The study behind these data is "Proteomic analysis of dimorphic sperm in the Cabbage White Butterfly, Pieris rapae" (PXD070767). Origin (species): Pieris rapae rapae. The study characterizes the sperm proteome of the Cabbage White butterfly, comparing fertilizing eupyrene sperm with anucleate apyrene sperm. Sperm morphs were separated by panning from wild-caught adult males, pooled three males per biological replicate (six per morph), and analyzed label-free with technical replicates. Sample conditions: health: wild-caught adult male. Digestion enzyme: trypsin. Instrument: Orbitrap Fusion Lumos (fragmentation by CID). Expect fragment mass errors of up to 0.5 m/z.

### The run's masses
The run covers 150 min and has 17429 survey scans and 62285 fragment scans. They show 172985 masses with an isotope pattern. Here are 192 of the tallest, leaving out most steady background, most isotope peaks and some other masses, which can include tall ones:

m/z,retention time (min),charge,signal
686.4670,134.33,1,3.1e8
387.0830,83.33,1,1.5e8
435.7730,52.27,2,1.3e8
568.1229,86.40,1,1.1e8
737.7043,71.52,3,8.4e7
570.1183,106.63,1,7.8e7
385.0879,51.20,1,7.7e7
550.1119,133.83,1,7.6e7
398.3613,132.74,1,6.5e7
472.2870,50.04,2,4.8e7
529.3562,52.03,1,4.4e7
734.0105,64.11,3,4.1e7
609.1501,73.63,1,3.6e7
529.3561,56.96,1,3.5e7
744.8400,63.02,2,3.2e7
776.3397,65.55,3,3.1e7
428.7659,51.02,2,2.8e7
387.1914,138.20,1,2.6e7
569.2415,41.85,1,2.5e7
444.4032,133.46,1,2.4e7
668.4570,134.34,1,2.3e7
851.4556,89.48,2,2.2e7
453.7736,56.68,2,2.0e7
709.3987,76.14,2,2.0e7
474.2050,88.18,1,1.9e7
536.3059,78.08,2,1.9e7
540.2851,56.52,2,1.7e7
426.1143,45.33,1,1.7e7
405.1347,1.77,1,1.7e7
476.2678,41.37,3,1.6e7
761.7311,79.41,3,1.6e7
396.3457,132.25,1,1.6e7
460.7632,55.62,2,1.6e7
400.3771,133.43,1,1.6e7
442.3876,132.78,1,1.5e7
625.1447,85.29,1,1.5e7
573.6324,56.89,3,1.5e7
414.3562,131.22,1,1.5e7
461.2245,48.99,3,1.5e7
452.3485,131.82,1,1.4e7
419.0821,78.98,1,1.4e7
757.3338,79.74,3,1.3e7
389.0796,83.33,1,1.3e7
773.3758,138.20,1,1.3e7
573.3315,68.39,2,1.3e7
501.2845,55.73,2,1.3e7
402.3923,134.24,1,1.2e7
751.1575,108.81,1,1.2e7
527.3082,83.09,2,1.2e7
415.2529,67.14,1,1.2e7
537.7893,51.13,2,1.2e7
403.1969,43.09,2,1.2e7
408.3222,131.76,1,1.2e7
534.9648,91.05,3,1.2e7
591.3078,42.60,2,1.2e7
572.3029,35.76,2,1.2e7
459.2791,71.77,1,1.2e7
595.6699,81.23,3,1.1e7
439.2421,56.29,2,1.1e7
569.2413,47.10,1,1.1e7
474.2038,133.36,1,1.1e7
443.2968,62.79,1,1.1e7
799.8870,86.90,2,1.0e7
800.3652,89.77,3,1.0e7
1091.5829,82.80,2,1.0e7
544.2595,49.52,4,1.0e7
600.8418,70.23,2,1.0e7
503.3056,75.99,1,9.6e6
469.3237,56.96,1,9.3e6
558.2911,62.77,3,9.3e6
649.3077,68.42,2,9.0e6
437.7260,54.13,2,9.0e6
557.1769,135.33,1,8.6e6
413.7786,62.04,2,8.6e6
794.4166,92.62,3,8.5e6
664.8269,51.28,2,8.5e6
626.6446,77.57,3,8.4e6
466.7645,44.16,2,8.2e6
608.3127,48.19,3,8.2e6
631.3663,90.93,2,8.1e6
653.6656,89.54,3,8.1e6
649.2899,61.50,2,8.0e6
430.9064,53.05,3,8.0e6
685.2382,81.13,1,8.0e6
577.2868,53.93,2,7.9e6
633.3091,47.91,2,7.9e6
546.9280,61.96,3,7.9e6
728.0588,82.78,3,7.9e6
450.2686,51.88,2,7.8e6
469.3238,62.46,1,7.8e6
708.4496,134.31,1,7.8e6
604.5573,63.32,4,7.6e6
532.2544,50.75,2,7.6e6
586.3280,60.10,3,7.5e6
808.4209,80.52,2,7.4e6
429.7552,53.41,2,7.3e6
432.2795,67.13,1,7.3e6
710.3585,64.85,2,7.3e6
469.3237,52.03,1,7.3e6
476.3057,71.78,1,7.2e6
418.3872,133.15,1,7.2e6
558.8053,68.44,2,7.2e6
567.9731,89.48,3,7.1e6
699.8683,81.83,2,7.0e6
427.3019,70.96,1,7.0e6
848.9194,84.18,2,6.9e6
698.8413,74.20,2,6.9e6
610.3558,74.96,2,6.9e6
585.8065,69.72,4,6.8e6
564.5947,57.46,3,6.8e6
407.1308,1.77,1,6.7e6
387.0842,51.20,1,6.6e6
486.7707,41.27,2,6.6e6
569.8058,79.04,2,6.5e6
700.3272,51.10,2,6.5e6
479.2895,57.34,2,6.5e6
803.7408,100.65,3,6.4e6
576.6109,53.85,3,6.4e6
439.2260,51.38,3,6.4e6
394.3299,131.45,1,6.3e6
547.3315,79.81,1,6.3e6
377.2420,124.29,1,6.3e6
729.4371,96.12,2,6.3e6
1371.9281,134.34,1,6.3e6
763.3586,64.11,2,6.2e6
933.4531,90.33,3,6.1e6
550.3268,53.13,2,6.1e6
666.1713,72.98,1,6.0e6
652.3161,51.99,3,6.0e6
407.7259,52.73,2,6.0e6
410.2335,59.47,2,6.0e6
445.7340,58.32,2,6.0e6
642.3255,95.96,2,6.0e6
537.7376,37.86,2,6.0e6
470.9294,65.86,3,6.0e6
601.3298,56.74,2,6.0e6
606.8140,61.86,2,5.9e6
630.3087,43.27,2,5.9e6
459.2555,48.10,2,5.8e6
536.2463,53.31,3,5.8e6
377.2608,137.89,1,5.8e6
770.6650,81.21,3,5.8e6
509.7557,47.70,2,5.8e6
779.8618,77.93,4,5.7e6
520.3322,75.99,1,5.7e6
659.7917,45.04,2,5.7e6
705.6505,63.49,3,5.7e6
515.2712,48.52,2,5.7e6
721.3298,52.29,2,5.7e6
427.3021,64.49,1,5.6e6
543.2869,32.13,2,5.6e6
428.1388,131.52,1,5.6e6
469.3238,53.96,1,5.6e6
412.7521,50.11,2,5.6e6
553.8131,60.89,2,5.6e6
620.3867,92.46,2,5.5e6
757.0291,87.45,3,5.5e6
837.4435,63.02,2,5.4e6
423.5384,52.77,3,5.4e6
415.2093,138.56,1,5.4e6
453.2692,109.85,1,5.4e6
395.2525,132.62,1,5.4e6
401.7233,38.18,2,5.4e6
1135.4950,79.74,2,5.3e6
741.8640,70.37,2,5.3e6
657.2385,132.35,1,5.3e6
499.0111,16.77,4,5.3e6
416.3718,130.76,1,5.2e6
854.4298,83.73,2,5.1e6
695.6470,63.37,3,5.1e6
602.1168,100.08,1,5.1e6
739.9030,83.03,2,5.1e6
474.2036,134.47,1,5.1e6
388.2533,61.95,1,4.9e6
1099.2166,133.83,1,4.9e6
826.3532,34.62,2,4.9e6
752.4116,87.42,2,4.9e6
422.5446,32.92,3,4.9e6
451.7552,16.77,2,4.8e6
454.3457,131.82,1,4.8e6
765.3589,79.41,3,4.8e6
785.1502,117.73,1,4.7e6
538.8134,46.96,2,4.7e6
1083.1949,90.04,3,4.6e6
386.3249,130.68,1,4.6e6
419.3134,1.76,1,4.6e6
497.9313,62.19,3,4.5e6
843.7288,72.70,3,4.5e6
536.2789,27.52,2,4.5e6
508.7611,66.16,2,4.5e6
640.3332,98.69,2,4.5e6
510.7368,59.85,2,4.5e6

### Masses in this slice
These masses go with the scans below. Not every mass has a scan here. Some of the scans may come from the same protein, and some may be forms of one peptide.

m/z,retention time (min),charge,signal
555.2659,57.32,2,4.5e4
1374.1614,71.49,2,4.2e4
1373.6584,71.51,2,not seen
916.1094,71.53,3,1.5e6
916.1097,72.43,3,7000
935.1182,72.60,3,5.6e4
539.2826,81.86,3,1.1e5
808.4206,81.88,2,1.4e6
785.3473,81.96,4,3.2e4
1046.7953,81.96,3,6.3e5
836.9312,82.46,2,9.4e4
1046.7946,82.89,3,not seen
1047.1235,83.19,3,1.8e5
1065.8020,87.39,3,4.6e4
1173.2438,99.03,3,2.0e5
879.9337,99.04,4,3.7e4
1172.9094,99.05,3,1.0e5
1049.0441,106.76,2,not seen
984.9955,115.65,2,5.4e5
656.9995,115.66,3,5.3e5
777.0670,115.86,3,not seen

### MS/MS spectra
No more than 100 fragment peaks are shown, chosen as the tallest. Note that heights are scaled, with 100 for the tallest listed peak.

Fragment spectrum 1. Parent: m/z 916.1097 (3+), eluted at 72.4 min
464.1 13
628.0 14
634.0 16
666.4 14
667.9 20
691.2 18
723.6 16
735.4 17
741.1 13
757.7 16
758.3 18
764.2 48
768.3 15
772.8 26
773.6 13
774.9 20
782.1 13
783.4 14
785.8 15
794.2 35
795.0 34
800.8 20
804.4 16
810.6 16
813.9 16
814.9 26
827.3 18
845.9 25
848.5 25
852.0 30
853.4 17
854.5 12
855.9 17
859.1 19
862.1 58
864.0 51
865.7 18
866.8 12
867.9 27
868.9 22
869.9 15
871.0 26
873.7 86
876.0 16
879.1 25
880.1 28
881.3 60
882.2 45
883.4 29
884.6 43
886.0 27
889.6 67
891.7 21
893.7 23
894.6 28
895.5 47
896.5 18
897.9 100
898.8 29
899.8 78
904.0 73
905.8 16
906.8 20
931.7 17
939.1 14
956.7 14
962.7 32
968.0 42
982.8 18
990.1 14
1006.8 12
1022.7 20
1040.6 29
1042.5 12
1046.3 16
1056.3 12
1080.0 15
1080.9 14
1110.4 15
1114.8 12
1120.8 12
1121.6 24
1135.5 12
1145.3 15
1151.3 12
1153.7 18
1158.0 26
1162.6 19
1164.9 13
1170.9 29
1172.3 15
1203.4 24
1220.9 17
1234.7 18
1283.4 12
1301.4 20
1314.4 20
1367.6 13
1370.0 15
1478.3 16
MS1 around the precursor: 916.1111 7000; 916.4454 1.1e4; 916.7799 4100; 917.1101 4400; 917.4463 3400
Candidates, best first:
  SGPYGQIFRPDNIVYGSTGAGNNYAK: 0.90
Assignments:
y9	895.5
b18-H2O++	968.0
y8	794.2
y17++	871.0
y19++	1022.7
y9 isotope	896.5
b13++	723.6
y6	666.4

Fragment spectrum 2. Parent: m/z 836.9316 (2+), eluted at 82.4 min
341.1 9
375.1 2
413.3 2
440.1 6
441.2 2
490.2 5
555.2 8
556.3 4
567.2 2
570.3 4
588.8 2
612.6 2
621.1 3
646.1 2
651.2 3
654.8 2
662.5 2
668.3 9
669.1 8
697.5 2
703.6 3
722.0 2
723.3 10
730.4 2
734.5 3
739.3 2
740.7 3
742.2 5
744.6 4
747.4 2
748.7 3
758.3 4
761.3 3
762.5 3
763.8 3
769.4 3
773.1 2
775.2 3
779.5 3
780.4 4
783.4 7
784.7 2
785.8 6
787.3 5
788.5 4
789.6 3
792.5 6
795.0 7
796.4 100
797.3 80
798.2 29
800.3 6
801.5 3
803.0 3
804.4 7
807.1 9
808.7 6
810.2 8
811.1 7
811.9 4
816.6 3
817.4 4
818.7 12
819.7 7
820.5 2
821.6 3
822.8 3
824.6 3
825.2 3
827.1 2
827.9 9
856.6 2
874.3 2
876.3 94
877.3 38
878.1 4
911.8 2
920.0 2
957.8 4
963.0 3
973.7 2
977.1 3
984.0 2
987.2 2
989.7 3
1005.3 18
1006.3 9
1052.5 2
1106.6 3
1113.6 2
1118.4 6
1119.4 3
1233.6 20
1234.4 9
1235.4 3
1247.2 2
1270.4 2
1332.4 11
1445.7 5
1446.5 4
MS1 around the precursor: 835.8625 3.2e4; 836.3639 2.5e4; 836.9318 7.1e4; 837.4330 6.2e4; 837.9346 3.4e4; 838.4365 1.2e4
Candidates, best first:
  (+57.02)-AVLVDLEPGTMDSLR: 0.70
Assignments:
y8	876.3
y8 isotope	877.3
y11	1233.6
y9	1005.3
y12	1332.4
y13++	723.3
prec-H2O++	827.9
y11 isotope	1234.4
b6	668.3
b3	341.1
y9 isotope	1006.3
b5	555.2
y10	1118.4
b4	440.1
y4	490.2
y13	1445.7
y7-H2O	761.3
a7	769.4
y10 isotope	1119.4
b10	1052.5
y3	375.1
b4 isotope	441.2

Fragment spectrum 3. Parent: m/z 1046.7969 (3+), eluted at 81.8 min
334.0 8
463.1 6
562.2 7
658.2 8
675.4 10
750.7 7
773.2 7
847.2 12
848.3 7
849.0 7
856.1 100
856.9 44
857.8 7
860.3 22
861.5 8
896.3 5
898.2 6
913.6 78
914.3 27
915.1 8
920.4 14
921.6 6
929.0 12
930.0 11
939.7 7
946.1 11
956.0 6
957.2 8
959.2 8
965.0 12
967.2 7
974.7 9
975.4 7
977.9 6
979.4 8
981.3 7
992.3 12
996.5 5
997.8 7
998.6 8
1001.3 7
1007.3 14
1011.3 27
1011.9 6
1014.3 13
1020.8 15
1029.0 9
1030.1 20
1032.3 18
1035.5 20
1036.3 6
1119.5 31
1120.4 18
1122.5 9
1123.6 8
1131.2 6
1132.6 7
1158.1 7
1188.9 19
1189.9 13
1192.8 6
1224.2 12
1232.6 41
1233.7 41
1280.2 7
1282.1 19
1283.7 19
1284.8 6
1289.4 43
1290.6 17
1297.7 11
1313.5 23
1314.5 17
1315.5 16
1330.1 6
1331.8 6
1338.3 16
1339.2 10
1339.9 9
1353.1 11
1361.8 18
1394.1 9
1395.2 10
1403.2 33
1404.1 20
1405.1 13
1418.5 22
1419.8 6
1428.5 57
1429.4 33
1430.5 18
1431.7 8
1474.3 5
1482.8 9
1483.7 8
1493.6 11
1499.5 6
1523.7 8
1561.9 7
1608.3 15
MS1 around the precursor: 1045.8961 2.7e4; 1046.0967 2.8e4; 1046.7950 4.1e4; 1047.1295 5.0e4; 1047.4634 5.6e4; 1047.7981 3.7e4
Candidates, best first:
  FWEVISDEHGIDPNGC(+57.02)YSGDSDLQLER: 0.99
Assignments:
y15++	856.1
y16++	913.6
b12	1428.5
y23++	1289.4
y22++	1232.6
b12 isotope	1429.4
y25++	1403.2
y10	1119.5
b11	1313.5
y7	860.3
b25++	1418.5
y21++	1188.9
y10 isotope	1120.4
b24++	1361.8
y9	1032.3
b11 isotope	1314.5
y24++	1338.3
y9-H2O	1014.3
b16++	929.0
b23++	1297.7
y25-H2O++	1394.1
b26++	1482.8
y20-H2O++	1122.5
b2	334.0
y18++	998.6
y5	658.2
b4	562.2
b17-H2O++	1001.3
y6	773.2
y13++	750.7
b15++	849.0
b3	463.1
y13	1499.5

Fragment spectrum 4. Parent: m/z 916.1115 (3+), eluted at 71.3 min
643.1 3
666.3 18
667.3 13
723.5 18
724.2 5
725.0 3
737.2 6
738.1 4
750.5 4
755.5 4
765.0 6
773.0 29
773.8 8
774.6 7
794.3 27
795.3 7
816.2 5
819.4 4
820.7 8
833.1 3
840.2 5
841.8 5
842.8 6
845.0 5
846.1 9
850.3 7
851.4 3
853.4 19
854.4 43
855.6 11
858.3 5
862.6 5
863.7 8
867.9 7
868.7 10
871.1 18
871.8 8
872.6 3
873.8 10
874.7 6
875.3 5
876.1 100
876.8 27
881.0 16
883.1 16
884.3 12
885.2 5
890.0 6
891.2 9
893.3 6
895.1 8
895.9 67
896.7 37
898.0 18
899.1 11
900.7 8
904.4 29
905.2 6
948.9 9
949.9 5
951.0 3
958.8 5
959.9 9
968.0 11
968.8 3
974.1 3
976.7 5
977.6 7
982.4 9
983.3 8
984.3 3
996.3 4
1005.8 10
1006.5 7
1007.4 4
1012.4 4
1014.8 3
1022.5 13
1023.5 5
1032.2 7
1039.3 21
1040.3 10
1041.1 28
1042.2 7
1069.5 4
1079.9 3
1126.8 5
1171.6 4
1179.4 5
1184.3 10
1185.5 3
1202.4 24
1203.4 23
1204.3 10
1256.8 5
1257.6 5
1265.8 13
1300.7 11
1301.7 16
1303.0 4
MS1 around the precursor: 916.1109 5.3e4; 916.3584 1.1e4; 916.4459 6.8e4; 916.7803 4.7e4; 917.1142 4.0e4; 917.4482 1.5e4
Same precursor as scan 1. Shared peaks include that scan's b13++, y6, y8 and y17++.
Candidates, best first:
  SGPYGQIFRPDNIVYGSTGAGNNYAK: 0.99
Assignments:
b15++	854.4
b14++	773.0
b20++	1041.1
y8	794.3
y12	1202.4
y11	1039.3
y6	666.3
b13++	723.5
y17++	871.1
y24++ or y13	1301.7
b16++	883.1
y19++ or y11-NH3	1022.5
b25++	1300.7
y11 isotope	1040.3
b19++	1005.8
y10	982.4
y18++	948.9
b9	1006.5
y8 isotope	795.3
b9 isotope	1007.4

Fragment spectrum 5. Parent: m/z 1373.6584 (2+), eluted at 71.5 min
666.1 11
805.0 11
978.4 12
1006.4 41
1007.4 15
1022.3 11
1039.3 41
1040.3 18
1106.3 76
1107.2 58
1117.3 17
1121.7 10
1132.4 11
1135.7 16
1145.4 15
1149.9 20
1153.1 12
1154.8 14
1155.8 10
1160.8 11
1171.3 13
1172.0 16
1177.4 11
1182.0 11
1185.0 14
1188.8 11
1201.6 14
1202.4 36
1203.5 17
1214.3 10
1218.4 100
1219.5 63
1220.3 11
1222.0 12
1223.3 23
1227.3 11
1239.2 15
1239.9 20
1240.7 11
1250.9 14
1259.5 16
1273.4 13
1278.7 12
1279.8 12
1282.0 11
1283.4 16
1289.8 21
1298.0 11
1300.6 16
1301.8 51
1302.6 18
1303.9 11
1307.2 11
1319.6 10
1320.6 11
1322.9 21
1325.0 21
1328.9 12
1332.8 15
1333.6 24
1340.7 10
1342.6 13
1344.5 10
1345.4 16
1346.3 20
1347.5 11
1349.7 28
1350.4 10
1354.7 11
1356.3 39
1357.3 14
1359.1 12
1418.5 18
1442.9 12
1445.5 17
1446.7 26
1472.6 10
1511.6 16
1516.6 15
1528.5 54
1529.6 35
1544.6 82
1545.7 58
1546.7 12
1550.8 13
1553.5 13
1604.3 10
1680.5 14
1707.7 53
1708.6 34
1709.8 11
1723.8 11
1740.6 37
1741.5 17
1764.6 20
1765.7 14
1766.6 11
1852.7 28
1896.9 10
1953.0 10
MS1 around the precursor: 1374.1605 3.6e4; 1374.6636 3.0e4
The same neutral mass as scan 4, at another charge and at about the same time. The peaks in common include scan 4's b9, y6, y11 and y12.
Candidates, best first:
  SGPYGQIFRPDNIVYGSTGAGNNYAK: 0.99
Assignments:
b11	1218.4
b14	1544.6
b11 isotope	1219.5
b14 isotope	1545.7
y15	1528.5
b15	1707.7
y24++ or y13	1301.8
y11	1039.3
b9	1006.4
y17	1740.6
y12	1202.4
y15 isotope	1529.6
b15 isotope	1708.6
b16	1764.6
y11 isotope	1040.3
y12 isotope	1203.5
y17 isotope	1741.5
b13	1445.5
y13-H2O	1283.4
y15-NH3	1511.6
b9 isotope	1007.4
b16 isotope	1765.7
a9	978.4
y6	666.1
y18	1896.9
b18	1953.0

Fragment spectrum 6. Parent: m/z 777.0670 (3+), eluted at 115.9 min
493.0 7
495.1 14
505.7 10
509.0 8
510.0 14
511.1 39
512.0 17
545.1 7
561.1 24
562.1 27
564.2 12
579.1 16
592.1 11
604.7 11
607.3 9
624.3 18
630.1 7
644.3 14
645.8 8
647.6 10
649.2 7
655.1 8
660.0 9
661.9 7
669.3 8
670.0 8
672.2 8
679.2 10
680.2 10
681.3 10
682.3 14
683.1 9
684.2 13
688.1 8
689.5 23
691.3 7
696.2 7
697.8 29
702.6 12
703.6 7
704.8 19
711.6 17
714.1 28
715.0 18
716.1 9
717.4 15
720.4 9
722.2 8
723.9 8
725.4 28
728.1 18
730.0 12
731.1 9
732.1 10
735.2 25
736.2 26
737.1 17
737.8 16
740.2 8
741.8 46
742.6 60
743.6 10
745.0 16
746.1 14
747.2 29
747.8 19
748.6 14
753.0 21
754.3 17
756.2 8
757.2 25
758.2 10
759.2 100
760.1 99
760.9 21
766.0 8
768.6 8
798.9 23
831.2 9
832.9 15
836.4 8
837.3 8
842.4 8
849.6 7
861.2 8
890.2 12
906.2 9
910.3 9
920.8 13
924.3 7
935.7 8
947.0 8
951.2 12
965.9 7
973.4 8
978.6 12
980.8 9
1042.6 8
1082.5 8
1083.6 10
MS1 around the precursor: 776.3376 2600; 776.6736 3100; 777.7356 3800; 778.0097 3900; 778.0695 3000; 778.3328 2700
Candidates, best first:
  VM(+15.99)PFAC(+57.02)DIALIFVTSPISFGK: 0.90
Assignments:
b9++	511.1
b12++	697.8
b11++	624.3
b16++	890.2
y12++	655.1
y8	836.4
b6	722.2
y10	1082.5

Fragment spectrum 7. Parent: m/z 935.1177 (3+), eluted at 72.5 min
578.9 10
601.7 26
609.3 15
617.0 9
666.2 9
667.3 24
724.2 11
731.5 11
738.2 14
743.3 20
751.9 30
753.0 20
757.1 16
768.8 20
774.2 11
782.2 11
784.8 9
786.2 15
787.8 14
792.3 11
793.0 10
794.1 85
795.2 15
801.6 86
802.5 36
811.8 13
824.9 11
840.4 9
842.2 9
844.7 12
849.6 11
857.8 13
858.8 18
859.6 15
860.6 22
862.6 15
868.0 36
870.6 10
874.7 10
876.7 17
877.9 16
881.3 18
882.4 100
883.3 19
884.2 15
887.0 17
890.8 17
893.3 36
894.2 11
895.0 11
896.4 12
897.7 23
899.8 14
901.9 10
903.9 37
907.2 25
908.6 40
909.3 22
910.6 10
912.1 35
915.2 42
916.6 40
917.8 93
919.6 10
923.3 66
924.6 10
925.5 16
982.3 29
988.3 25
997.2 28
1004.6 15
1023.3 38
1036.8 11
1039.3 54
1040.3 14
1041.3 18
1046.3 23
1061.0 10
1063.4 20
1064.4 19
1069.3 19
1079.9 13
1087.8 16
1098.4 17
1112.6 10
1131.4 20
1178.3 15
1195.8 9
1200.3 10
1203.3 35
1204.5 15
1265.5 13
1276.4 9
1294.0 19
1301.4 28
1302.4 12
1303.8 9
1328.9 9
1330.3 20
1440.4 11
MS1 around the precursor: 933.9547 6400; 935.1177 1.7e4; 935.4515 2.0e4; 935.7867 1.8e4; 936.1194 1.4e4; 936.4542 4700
Candidates, best first:
  (+57.02)-SGPYGQIFRPDNIVYGSTGAGNNYAK: 0.35
Assignments:
b14++	801.6
y8	794.1
y11	1039.3
y24+++	868.0
b13++	751.9
y10	982.3
y13 or y24++	1301.4
b8	907.2
b9-NH3	1046.3
b9	1063.4
y8 isotope	795.2
y11 isotope	1040.3
b25++	1328.9
y6	666.2

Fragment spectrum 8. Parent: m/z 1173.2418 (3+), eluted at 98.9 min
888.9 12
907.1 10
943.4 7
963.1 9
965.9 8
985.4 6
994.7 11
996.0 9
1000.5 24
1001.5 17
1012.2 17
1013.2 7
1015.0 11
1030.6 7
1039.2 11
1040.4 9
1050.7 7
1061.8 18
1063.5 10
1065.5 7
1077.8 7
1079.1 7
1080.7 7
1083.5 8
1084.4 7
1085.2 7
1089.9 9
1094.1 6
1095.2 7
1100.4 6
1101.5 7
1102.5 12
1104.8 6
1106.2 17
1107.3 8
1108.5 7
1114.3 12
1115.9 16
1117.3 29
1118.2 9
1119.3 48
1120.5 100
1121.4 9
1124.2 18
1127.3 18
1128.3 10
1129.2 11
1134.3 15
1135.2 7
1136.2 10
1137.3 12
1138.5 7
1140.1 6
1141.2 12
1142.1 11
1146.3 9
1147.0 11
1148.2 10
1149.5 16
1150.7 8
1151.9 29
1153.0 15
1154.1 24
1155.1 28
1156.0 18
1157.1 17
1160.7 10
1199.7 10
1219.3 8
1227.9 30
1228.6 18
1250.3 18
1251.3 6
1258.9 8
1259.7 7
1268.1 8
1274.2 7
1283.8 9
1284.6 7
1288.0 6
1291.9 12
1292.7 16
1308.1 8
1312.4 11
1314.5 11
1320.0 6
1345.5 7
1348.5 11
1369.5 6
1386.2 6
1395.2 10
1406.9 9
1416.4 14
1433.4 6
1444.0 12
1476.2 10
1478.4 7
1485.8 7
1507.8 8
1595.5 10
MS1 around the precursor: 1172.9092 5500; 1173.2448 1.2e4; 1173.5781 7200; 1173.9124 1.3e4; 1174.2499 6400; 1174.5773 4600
Candidates, best first:
  EAEGC(+57.02)DC(+57.02)LQGFQVVHSIGGGTGSGLGTLILSQLR at M+1: 0.70
Assignments:
b10	1120.5
y25++	1227.9
y9	1000.5
y22++	1061.8
y21++	1012.2
y9 isotope	1001.5
y26++	1291.9
b10-H2O or b21++	1102.5
b18++	994.7
y27++	1348.5
b9 or y31+++	1063.5
b10 isotope	1121.4
b30++	1507.8
b17++	965.9
y29++	1485.8

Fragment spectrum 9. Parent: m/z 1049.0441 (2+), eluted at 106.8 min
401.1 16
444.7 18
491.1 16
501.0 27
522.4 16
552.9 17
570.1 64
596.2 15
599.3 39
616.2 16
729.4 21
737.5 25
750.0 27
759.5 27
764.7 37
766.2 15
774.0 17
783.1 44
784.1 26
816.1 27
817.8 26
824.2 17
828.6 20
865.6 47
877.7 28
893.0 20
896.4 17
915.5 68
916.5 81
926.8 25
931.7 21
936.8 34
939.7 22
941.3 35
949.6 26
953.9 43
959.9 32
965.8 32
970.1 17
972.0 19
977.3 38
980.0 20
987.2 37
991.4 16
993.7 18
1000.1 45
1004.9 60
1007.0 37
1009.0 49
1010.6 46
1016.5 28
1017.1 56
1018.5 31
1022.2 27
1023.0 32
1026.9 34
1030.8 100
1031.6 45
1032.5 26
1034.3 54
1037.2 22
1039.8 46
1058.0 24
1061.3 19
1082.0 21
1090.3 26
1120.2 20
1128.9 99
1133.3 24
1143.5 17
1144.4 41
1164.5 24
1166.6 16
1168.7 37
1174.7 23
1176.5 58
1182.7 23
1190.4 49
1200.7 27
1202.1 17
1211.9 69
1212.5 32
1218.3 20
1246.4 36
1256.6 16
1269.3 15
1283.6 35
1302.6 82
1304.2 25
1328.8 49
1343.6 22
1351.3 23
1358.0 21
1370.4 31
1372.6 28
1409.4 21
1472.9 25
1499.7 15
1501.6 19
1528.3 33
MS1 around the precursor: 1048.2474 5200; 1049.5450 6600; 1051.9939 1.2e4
Candidates, best first:
  GYFTEGADLLDSVLDVVRK: 0.90
Assignments:
y9	1030.8
y8	915.5
y16++	865.6
prec-H2O++	1039.8
b11-H2O	1164.5
b11	1182.7
y6	729.4
y7	828.6
y10	1143.5
y11	1256.6
y5	616.2
y14	1499.7

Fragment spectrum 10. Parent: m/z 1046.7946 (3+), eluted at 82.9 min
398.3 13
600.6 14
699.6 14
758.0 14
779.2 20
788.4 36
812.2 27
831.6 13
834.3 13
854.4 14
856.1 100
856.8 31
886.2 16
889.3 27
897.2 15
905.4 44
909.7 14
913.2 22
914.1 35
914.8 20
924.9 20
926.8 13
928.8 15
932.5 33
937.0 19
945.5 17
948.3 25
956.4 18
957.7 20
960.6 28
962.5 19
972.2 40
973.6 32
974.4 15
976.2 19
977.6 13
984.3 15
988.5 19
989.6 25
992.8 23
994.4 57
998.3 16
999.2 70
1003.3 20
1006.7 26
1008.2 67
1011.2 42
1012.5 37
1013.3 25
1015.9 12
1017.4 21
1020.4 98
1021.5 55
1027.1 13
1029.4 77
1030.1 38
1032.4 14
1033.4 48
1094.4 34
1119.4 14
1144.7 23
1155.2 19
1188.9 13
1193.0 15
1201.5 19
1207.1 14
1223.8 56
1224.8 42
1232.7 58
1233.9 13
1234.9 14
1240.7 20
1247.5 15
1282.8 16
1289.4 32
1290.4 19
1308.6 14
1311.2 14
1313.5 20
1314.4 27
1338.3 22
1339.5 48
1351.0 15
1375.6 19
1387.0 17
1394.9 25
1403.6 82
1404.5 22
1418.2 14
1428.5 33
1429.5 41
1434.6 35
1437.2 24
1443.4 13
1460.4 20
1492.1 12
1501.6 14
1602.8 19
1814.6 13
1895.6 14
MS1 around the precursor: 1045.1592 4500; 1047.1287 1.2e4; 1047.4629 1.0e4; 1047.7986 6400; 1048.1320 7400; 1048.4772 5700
Same precursor as scan 3. Shared peaks include scan 3's b16++, b25++, y9, y10, y15++, y21++, y22++ and y23++.
Candidates, best first:
  FWEVISDEHGIDPNGC(+57.02)YSGDSDLQLER: 0.99
Assignments:
y15++	856.1
y22++	1232.7
b12	1428.5
y23++	1289.4
b11	1313.5
b8-H2O	988.5
y11	1282.8
b16++	928.8
y9	1032.4
b25++	1418.2
y10	1119.4
y21++	1188.9

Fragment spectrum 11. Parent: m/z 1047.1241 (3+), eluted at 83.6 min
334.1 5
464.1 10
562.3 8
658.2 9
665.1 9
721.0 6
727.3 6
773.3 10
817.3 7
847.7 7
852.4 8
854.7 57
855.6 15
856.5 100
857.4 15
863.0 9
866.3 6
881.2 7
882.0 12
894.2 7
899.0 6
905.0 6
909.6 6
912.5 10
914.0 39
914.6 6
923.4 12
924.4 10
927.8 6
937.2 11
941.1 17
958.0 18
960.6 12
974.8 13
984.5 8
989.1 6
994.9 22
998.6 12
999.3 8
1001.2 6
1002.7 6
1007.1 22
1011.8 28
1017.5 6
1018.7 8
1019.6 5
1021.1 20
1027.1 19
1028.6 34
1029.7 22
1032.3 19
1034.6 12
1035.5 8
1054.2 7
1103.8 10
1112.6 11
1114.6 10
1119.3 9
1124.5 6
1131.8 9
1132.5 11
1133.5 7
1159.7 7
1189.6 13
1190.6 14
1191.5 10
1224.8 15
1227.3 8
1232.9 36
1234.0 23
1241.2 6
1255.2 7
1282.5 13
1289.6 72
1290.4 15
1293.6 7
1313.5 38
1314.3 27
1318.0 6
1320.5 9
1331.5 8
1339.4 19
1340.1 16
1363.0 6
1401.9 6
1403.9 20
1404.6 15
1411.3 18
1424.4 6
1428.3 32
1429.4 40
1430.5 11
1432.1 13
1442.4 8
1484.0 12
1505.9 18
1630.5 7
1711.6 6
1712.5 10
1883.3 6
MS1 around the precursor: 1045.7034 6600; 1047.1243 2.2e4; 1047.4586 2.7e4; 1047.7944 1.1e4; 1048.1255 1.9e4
Against scan 3, the neutral mass is about 0.98 Da heavier. Shared peaks include scan 3's y5, y6, y9, y10, y15++, y16++, y22++ and y23++.
Candidates, best first:
  FWEVISDEHGIDPN(+0.98)GC(+57.02)YSGDSDLQLER: 0.95
Assignments:
y15++	856.5
y23++	1289.6
y16++	914.0
b11	1313.5
y22++	1232.9
b12	1428.3
b11 isotope	1314.3
y25++	1403.9
y24++	1339.4
y9	1032.3
y11	1282.5
y21++	1189.6
y6	773.3
y10	1119.3
y5	658.2
y12	1442.4
b4	562.3
b18++	1054.2
y15	1711.6
y12-H2O	1424.4
b22++	1241.2
b2	334.1

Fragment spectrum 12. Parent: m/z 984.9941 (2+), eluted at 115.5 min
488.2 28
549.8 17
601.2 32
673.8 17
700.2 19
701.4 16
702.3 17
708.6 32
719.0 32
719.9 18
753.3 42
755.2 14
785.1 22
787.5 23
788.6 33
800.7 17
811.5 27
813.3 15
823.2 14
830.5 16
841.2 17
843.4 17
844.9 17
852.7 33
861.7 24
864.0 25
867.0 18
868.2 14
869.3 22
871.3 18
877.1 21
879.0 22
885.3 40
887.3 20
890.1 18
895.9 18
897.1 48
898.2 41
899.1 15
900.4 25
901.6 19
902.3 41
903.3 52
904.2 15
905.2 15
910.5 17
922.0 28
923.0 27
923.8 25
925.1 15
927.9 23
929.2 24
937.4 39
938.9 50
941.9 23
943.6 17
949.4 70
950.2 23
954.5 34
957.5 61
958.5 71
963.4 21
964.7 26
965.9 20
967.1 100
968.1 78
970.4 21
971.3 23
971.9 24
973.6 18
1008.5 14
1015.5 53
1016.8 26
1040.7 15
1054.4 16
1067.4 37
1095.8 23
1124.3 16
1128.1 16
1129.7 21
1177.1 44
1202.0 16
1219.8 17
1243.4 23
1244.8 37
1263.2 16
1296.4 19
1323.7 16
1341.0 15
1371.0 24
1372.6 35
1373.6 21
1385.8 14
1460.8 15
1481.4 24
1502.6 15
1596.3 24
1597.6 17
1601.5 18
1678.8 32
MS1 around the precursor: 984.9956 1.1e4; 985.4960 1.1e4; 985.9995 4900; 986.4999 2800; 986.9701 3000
Compared with scan 9, this peptide measures about 128.10 Da lighter. Shifted by that mass: that scan's y5 to 488.2 (y4 here), y6 to 601.2 (y5 here), y7 to 700.2 (y6 here), y8 to 787.5 (y7 here), y9 to 902.3 (y8 here).
Candidates, best first:
  GYFTEGADLLDSVLDVVR: 0.90
Assignments:
y9	1015.5
y8	902.3
b10	1067.4
b9	954.5
y5	601.2
y4	488.2
y11	1243.4
y7	787.5
y6	700.2
b8	841.2
a8	813.3
b8-H2O	823.2

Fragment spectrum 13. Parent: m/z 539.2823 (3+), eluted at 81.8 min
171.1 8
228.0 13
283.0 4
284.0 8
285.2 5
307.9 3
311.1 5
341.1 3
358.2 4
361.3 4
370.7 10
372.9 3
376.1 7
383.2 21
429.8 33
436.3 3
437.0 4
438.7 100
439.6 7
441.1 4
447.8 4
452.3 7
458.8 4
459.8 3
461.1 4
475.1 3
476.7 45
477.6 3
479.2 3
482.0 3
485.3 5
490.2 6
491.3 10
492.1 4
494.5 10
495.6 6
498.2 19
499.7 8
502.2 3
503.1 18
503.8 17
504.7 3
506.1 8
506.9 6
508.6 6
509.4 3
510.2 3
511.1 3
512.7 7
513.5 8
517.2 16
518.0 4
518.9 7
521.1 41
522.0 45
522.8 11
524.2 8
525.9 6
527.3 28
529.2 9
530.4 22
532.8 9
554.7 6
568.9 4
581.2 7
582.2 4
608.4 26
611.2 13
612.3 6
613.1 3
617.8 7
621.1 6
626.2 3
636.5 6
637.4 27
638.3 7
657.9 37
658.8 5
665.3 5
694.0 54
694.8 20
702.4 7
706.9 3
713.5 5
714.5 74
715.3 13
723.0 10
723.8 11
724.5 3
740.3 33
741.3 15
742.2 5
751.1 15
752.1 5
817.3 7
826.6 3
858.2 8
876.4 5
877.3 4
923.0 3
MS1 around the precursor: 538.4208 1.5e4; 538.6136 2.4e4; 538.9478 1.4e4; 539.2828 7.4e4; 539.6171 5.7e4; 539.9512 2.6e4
Candidates, best first:
  AVLVDLEPGTMDSLR: 0.95
Assignments:
y8++	438.7
y13-H2O++	714.5
y12-H2O++	657.9
b7	740.3
y8-H2O++	429.8
y11-H2O++	608.4
b4	383.2
b5 or b10++	498.2
y9++	503.1
b7 isotope	741.3
b6	611.2
y13++	723.8
b7++	370.7
b3	284.0
b2	171.1
b6 isotope	612.3
y4	490.2

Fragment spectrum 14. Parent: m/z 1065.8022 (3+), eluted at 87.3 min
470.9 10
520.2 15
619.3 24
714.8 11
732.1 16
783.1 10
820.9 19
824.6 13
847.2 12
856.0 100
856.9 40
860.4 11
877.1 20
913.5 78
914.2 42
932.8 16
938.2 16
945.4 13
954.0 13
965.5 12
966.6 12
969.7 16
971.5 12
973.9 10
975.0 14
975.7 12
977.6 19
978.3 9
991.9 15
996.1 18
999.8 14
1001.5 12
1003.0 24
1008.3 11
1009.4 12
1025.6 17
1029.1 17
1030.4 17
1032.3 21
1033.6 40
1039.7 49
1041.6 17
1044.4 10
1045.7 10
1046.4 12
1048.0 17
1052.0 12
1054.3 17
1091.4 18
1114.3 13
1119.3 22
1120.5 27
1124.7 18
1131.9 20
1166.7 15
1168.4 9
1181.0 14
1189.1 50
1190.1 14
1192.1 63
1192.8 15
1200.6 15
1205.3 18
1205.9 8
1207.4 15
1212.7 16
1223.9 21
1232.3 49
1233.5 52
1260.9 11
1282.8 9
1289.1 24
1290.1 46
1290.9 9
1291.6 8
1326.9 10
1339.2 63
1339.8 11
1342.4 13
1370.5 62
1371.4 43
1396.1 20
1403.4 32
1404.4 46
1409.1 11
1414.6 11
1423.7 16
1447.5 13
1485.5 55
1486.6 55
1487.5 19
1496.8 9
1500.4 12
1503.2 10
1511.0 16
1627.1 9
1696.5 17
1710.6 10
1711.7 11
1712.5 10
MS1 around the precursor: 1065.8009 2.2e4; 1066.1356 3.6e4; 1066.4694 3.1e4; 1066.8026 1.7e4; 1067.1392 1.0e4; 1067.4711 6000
Against scan 3, this peptide measures about 57.02 Da heavier. Recurring here: that scan's y9, y10, y15++, y16++, y21++, y22++, y23++ and y25++. Shifted by that mass, divided by the ion's charge: scan 3's b11 to 1370.5, b12 to 1485.5, b26++ to 1511.0.
Candidates, best first:
  (+57.02)-FWEVISDEHGIDPNGC(+57.02)YSGDSDLQLER: 0.70
Assignments:
y15++	856.0
y16++	913.5
b11	1370.5
b12 isotope	1486.6
b12	1485.5
y21++	1189.1
y22++	1232.3
b11 isotope	1371.4
y25++	1403.4
y23++	1289.1
y10	1119.3
y9	1032.3
y20++	1131.9
b26++	1511.0
b5	732.1
y17++	969.7
y15 isotope	1711.7
y7	860.4
y15	1710.6
b20++	1168.4

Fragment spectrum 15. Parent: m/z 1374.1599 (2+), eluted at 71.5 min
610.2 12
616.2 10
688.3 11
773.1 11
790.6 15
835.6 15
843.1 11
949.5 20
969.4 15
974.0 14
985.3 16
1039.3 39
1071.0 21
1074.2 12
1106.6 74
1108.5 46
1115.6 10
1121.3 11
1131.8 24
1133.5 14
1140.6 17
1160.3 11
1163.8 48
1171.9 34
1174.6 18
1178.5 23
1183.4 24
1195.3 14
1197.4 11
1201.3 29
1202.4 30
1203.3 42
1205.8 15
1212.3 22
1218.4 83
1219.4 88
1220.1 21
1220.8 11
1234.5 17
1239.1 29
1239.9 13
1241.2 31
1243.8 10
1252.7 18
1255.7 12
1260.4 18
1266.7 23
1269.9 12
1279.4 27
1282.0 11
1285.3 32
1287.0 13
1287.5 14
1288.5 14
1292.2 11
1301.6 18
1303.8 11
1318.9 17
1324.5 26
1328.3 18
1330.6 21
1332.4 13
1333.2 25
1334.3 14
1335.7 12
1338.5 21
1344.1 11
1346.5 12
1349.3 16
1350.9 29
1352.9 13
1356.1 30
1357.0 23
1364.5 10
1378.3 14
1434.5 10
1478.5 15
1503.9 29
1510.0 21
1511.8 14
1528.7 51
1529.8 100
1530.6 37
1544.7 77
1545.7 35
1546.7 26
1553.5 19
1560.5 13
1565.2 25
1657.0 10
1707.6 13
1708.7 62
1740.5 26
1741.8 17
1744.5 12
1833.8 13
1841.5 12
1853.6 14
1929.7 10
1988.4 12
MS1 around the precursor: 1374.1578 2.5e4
Candidates, best first:
  SGPYGQIFRPDNIVYGSTGAGNNYAK at M+1: 0.25
  SGPYGQIFRPDN(+0.98)IVYGSTGAGNNYAK: 0.25
Assignments (first sequence):
b11	1218.4
b14	1544.7
y15	1528.7
y11	1039.3
b14 isotope	1545.7
y22++	1171.9
y12	1202.4
y17	1740.5
y24++ or y13	1301.6
b15	1707.6
b17-H2O	1833.8
b12	1332.4
prec-H2O++	1364.5

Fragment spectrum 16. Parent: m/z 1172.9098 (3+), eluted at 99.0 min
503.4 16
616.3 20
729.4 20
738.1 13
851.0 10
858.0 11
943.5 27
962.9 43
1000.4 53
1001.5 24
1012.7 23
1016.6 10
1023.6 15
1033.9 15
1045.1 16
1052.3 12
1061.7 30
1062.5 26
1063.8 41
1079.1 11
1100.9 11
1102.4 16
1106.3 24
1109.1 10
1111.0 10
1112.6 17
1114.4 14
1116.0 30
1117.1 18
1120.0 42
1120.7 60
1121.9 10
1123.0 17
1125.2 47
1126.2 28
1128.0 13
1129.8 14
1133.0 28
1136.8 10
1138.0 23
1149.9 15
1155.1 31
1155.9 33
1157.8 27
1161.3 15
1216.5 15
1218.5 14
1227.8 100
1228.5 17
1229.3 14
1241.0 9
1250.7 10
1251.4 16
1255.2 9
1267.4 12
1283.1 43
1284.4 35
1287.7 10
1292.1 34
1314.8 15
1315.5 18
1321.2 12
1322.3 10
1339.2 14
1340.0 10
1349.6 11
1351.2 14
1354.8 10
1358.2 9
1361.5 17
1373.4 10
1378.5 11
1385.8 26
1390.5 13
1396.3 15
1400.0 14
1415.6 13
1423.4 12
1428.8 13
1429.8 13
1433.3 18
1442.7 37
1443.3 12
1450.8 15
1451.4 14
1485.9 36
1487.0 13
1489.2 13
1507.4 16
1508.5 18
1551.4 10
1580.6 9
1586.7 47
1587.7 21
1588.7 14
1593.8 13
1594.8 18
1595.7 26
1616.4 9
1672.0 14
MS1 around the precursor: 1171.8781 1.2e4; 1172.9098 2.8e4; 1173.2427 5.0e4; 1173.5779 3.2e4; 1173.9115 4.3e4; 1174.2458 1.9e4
Candidates, best first:
  EAEGC(+57.02)DC(+57.02)LQGFQVVHSIGGGTGSGLGTLILSQLR: 0.99
Assignments:
y25++	1227.8
y9	1000.4
y17	1586.7
y20++	962.9
y29++	1485.9
y26++	1292.1
y22++	1061.7
y8	943.5
y9 isotope	1001.5
y17 isotope	1587.7
y6	729.4
y5	616.3
y13	1314.8
b33++	1672.0
y14	1415.6
b11	1267.4
b31++	1551.4
b26++	1287.7

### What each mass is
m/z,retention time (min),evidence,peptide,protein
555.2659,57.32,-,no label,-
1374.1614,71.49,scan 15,SGPYGQIFRPDNIVYGSTGAGNNYAK at M+1 (only a guess),"Tubulin beta chain (A0A821UX18), if the peptide is right"
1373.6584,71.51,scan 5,SGPYGQIFRPDNIVYGSTGAGNNYAK,Tubulin beta chain (A0A821UX18)
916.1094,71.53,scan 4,SGPYGQIFRPDNIVYGSTGAGNNYAK,Tubulin beta chain (A0A821UX18)
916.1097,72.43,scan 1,SGPYGQIFRPDNIVYGSTGAGNNYAK,Tubulin beta chain (A0A821UX18)
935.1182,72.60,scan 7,(+57.02)-SGPYGQIFRPDNIVYGSTGAGNNYAK (only a guess),"Tubulin beta chain (A0A821UX18), if the peptide is right"
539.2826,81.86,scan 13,AVLVDLEPGTMDSLR,Tubulin beta chain (A0A821UX18)
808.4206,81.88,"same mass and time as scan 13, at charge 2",AVLVDLEPGTMDSLR,Tubulin beta chain (A0A821UX18)
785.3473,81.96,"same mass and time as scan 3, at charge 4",FWEVISDEHGIDPNGC(+57.02)YSGDSDLQLER,Tubulin beta chain (A0A821UX18)
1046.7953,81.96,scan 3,FWEVISDEHGIDPNGC(+57.02)YSGDSDLQLER,Tubulin beta chain (A0A821UX18)
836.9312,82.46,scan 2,(+57.02)-AVLVDLEPGTMDSLR (uncertain),"Tubulin beta chain (A0A821UX18), if the peptide is right"
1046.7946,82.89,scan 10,FWEVISDEHGIDPNGC(+57.02)YSGDSDLQLER,Tubulin beta chain (A0A821UX18)
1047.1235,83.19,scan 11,FWEVISDEHGIDPN(+0.98)GC(+57.02)YSGDSDLQLER,Tubulin beta chain (A0A821UX18)
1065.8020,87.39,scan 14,(+57.02)-FWEVISDEHGIDPNGC(+57.02)YSGDSDLQLER (uncertain),"Tubulin beta chain (A0A821UX18), if the peptide is right"
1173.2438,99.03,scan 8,EAEGC(+57.02)DC(+57.02)LQGFQVVHSIGGGTGSGLGTLILSQLR at M+1 (uncertain),"Tubulin beta chain (A0A821UX18), if the peptide is right"
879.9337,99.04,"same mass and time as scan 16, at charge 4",EAEGC(+57.02)DC(+57.02)LQGFQVVHSIGGGTGSGLGTLILSQLR,Tubulin beta chain (A0A821UX18)
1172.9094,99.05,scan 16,EAEGC(+57.02)DC(+57.02)LQGFQVVHSIGGGTGSGLGTLILSQLR,Tubulin beta chain (A0A821UX18)
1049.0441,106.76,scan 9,GYFTEGADLLDSVLDVVRK,Tubulin beta chain (A0A821UX18)
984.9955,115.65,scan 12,GYFTEGADLLDSVLDVVR,Tubulin beta chain (A0A821UX18)
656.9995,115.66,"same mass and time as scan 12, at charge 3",GYFTEGADLLDSVLDVVR,Tubulin beta chain (A0A821UX18)
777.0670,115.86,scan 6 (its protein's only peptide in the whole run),VM(+15.99)PFAC(+57.02)DIALIFVTSPISFGK,Peptidase S1 domain-containing protein (A0A9P0X880) (rests on one peptide)

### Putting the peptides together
- Scans 1, 3, 4, 5, 9, 10, 11, 12, 13 and 16: 6 peptides of Tubulin beta chain (PMACD_LOCUS10921, A0A821UX18, Pieris macdunnoughi). These scans cover residues 20-46 and 63-156 of its 449 residues. Scans 2, 7, 8, 14 and 15 may belong here too.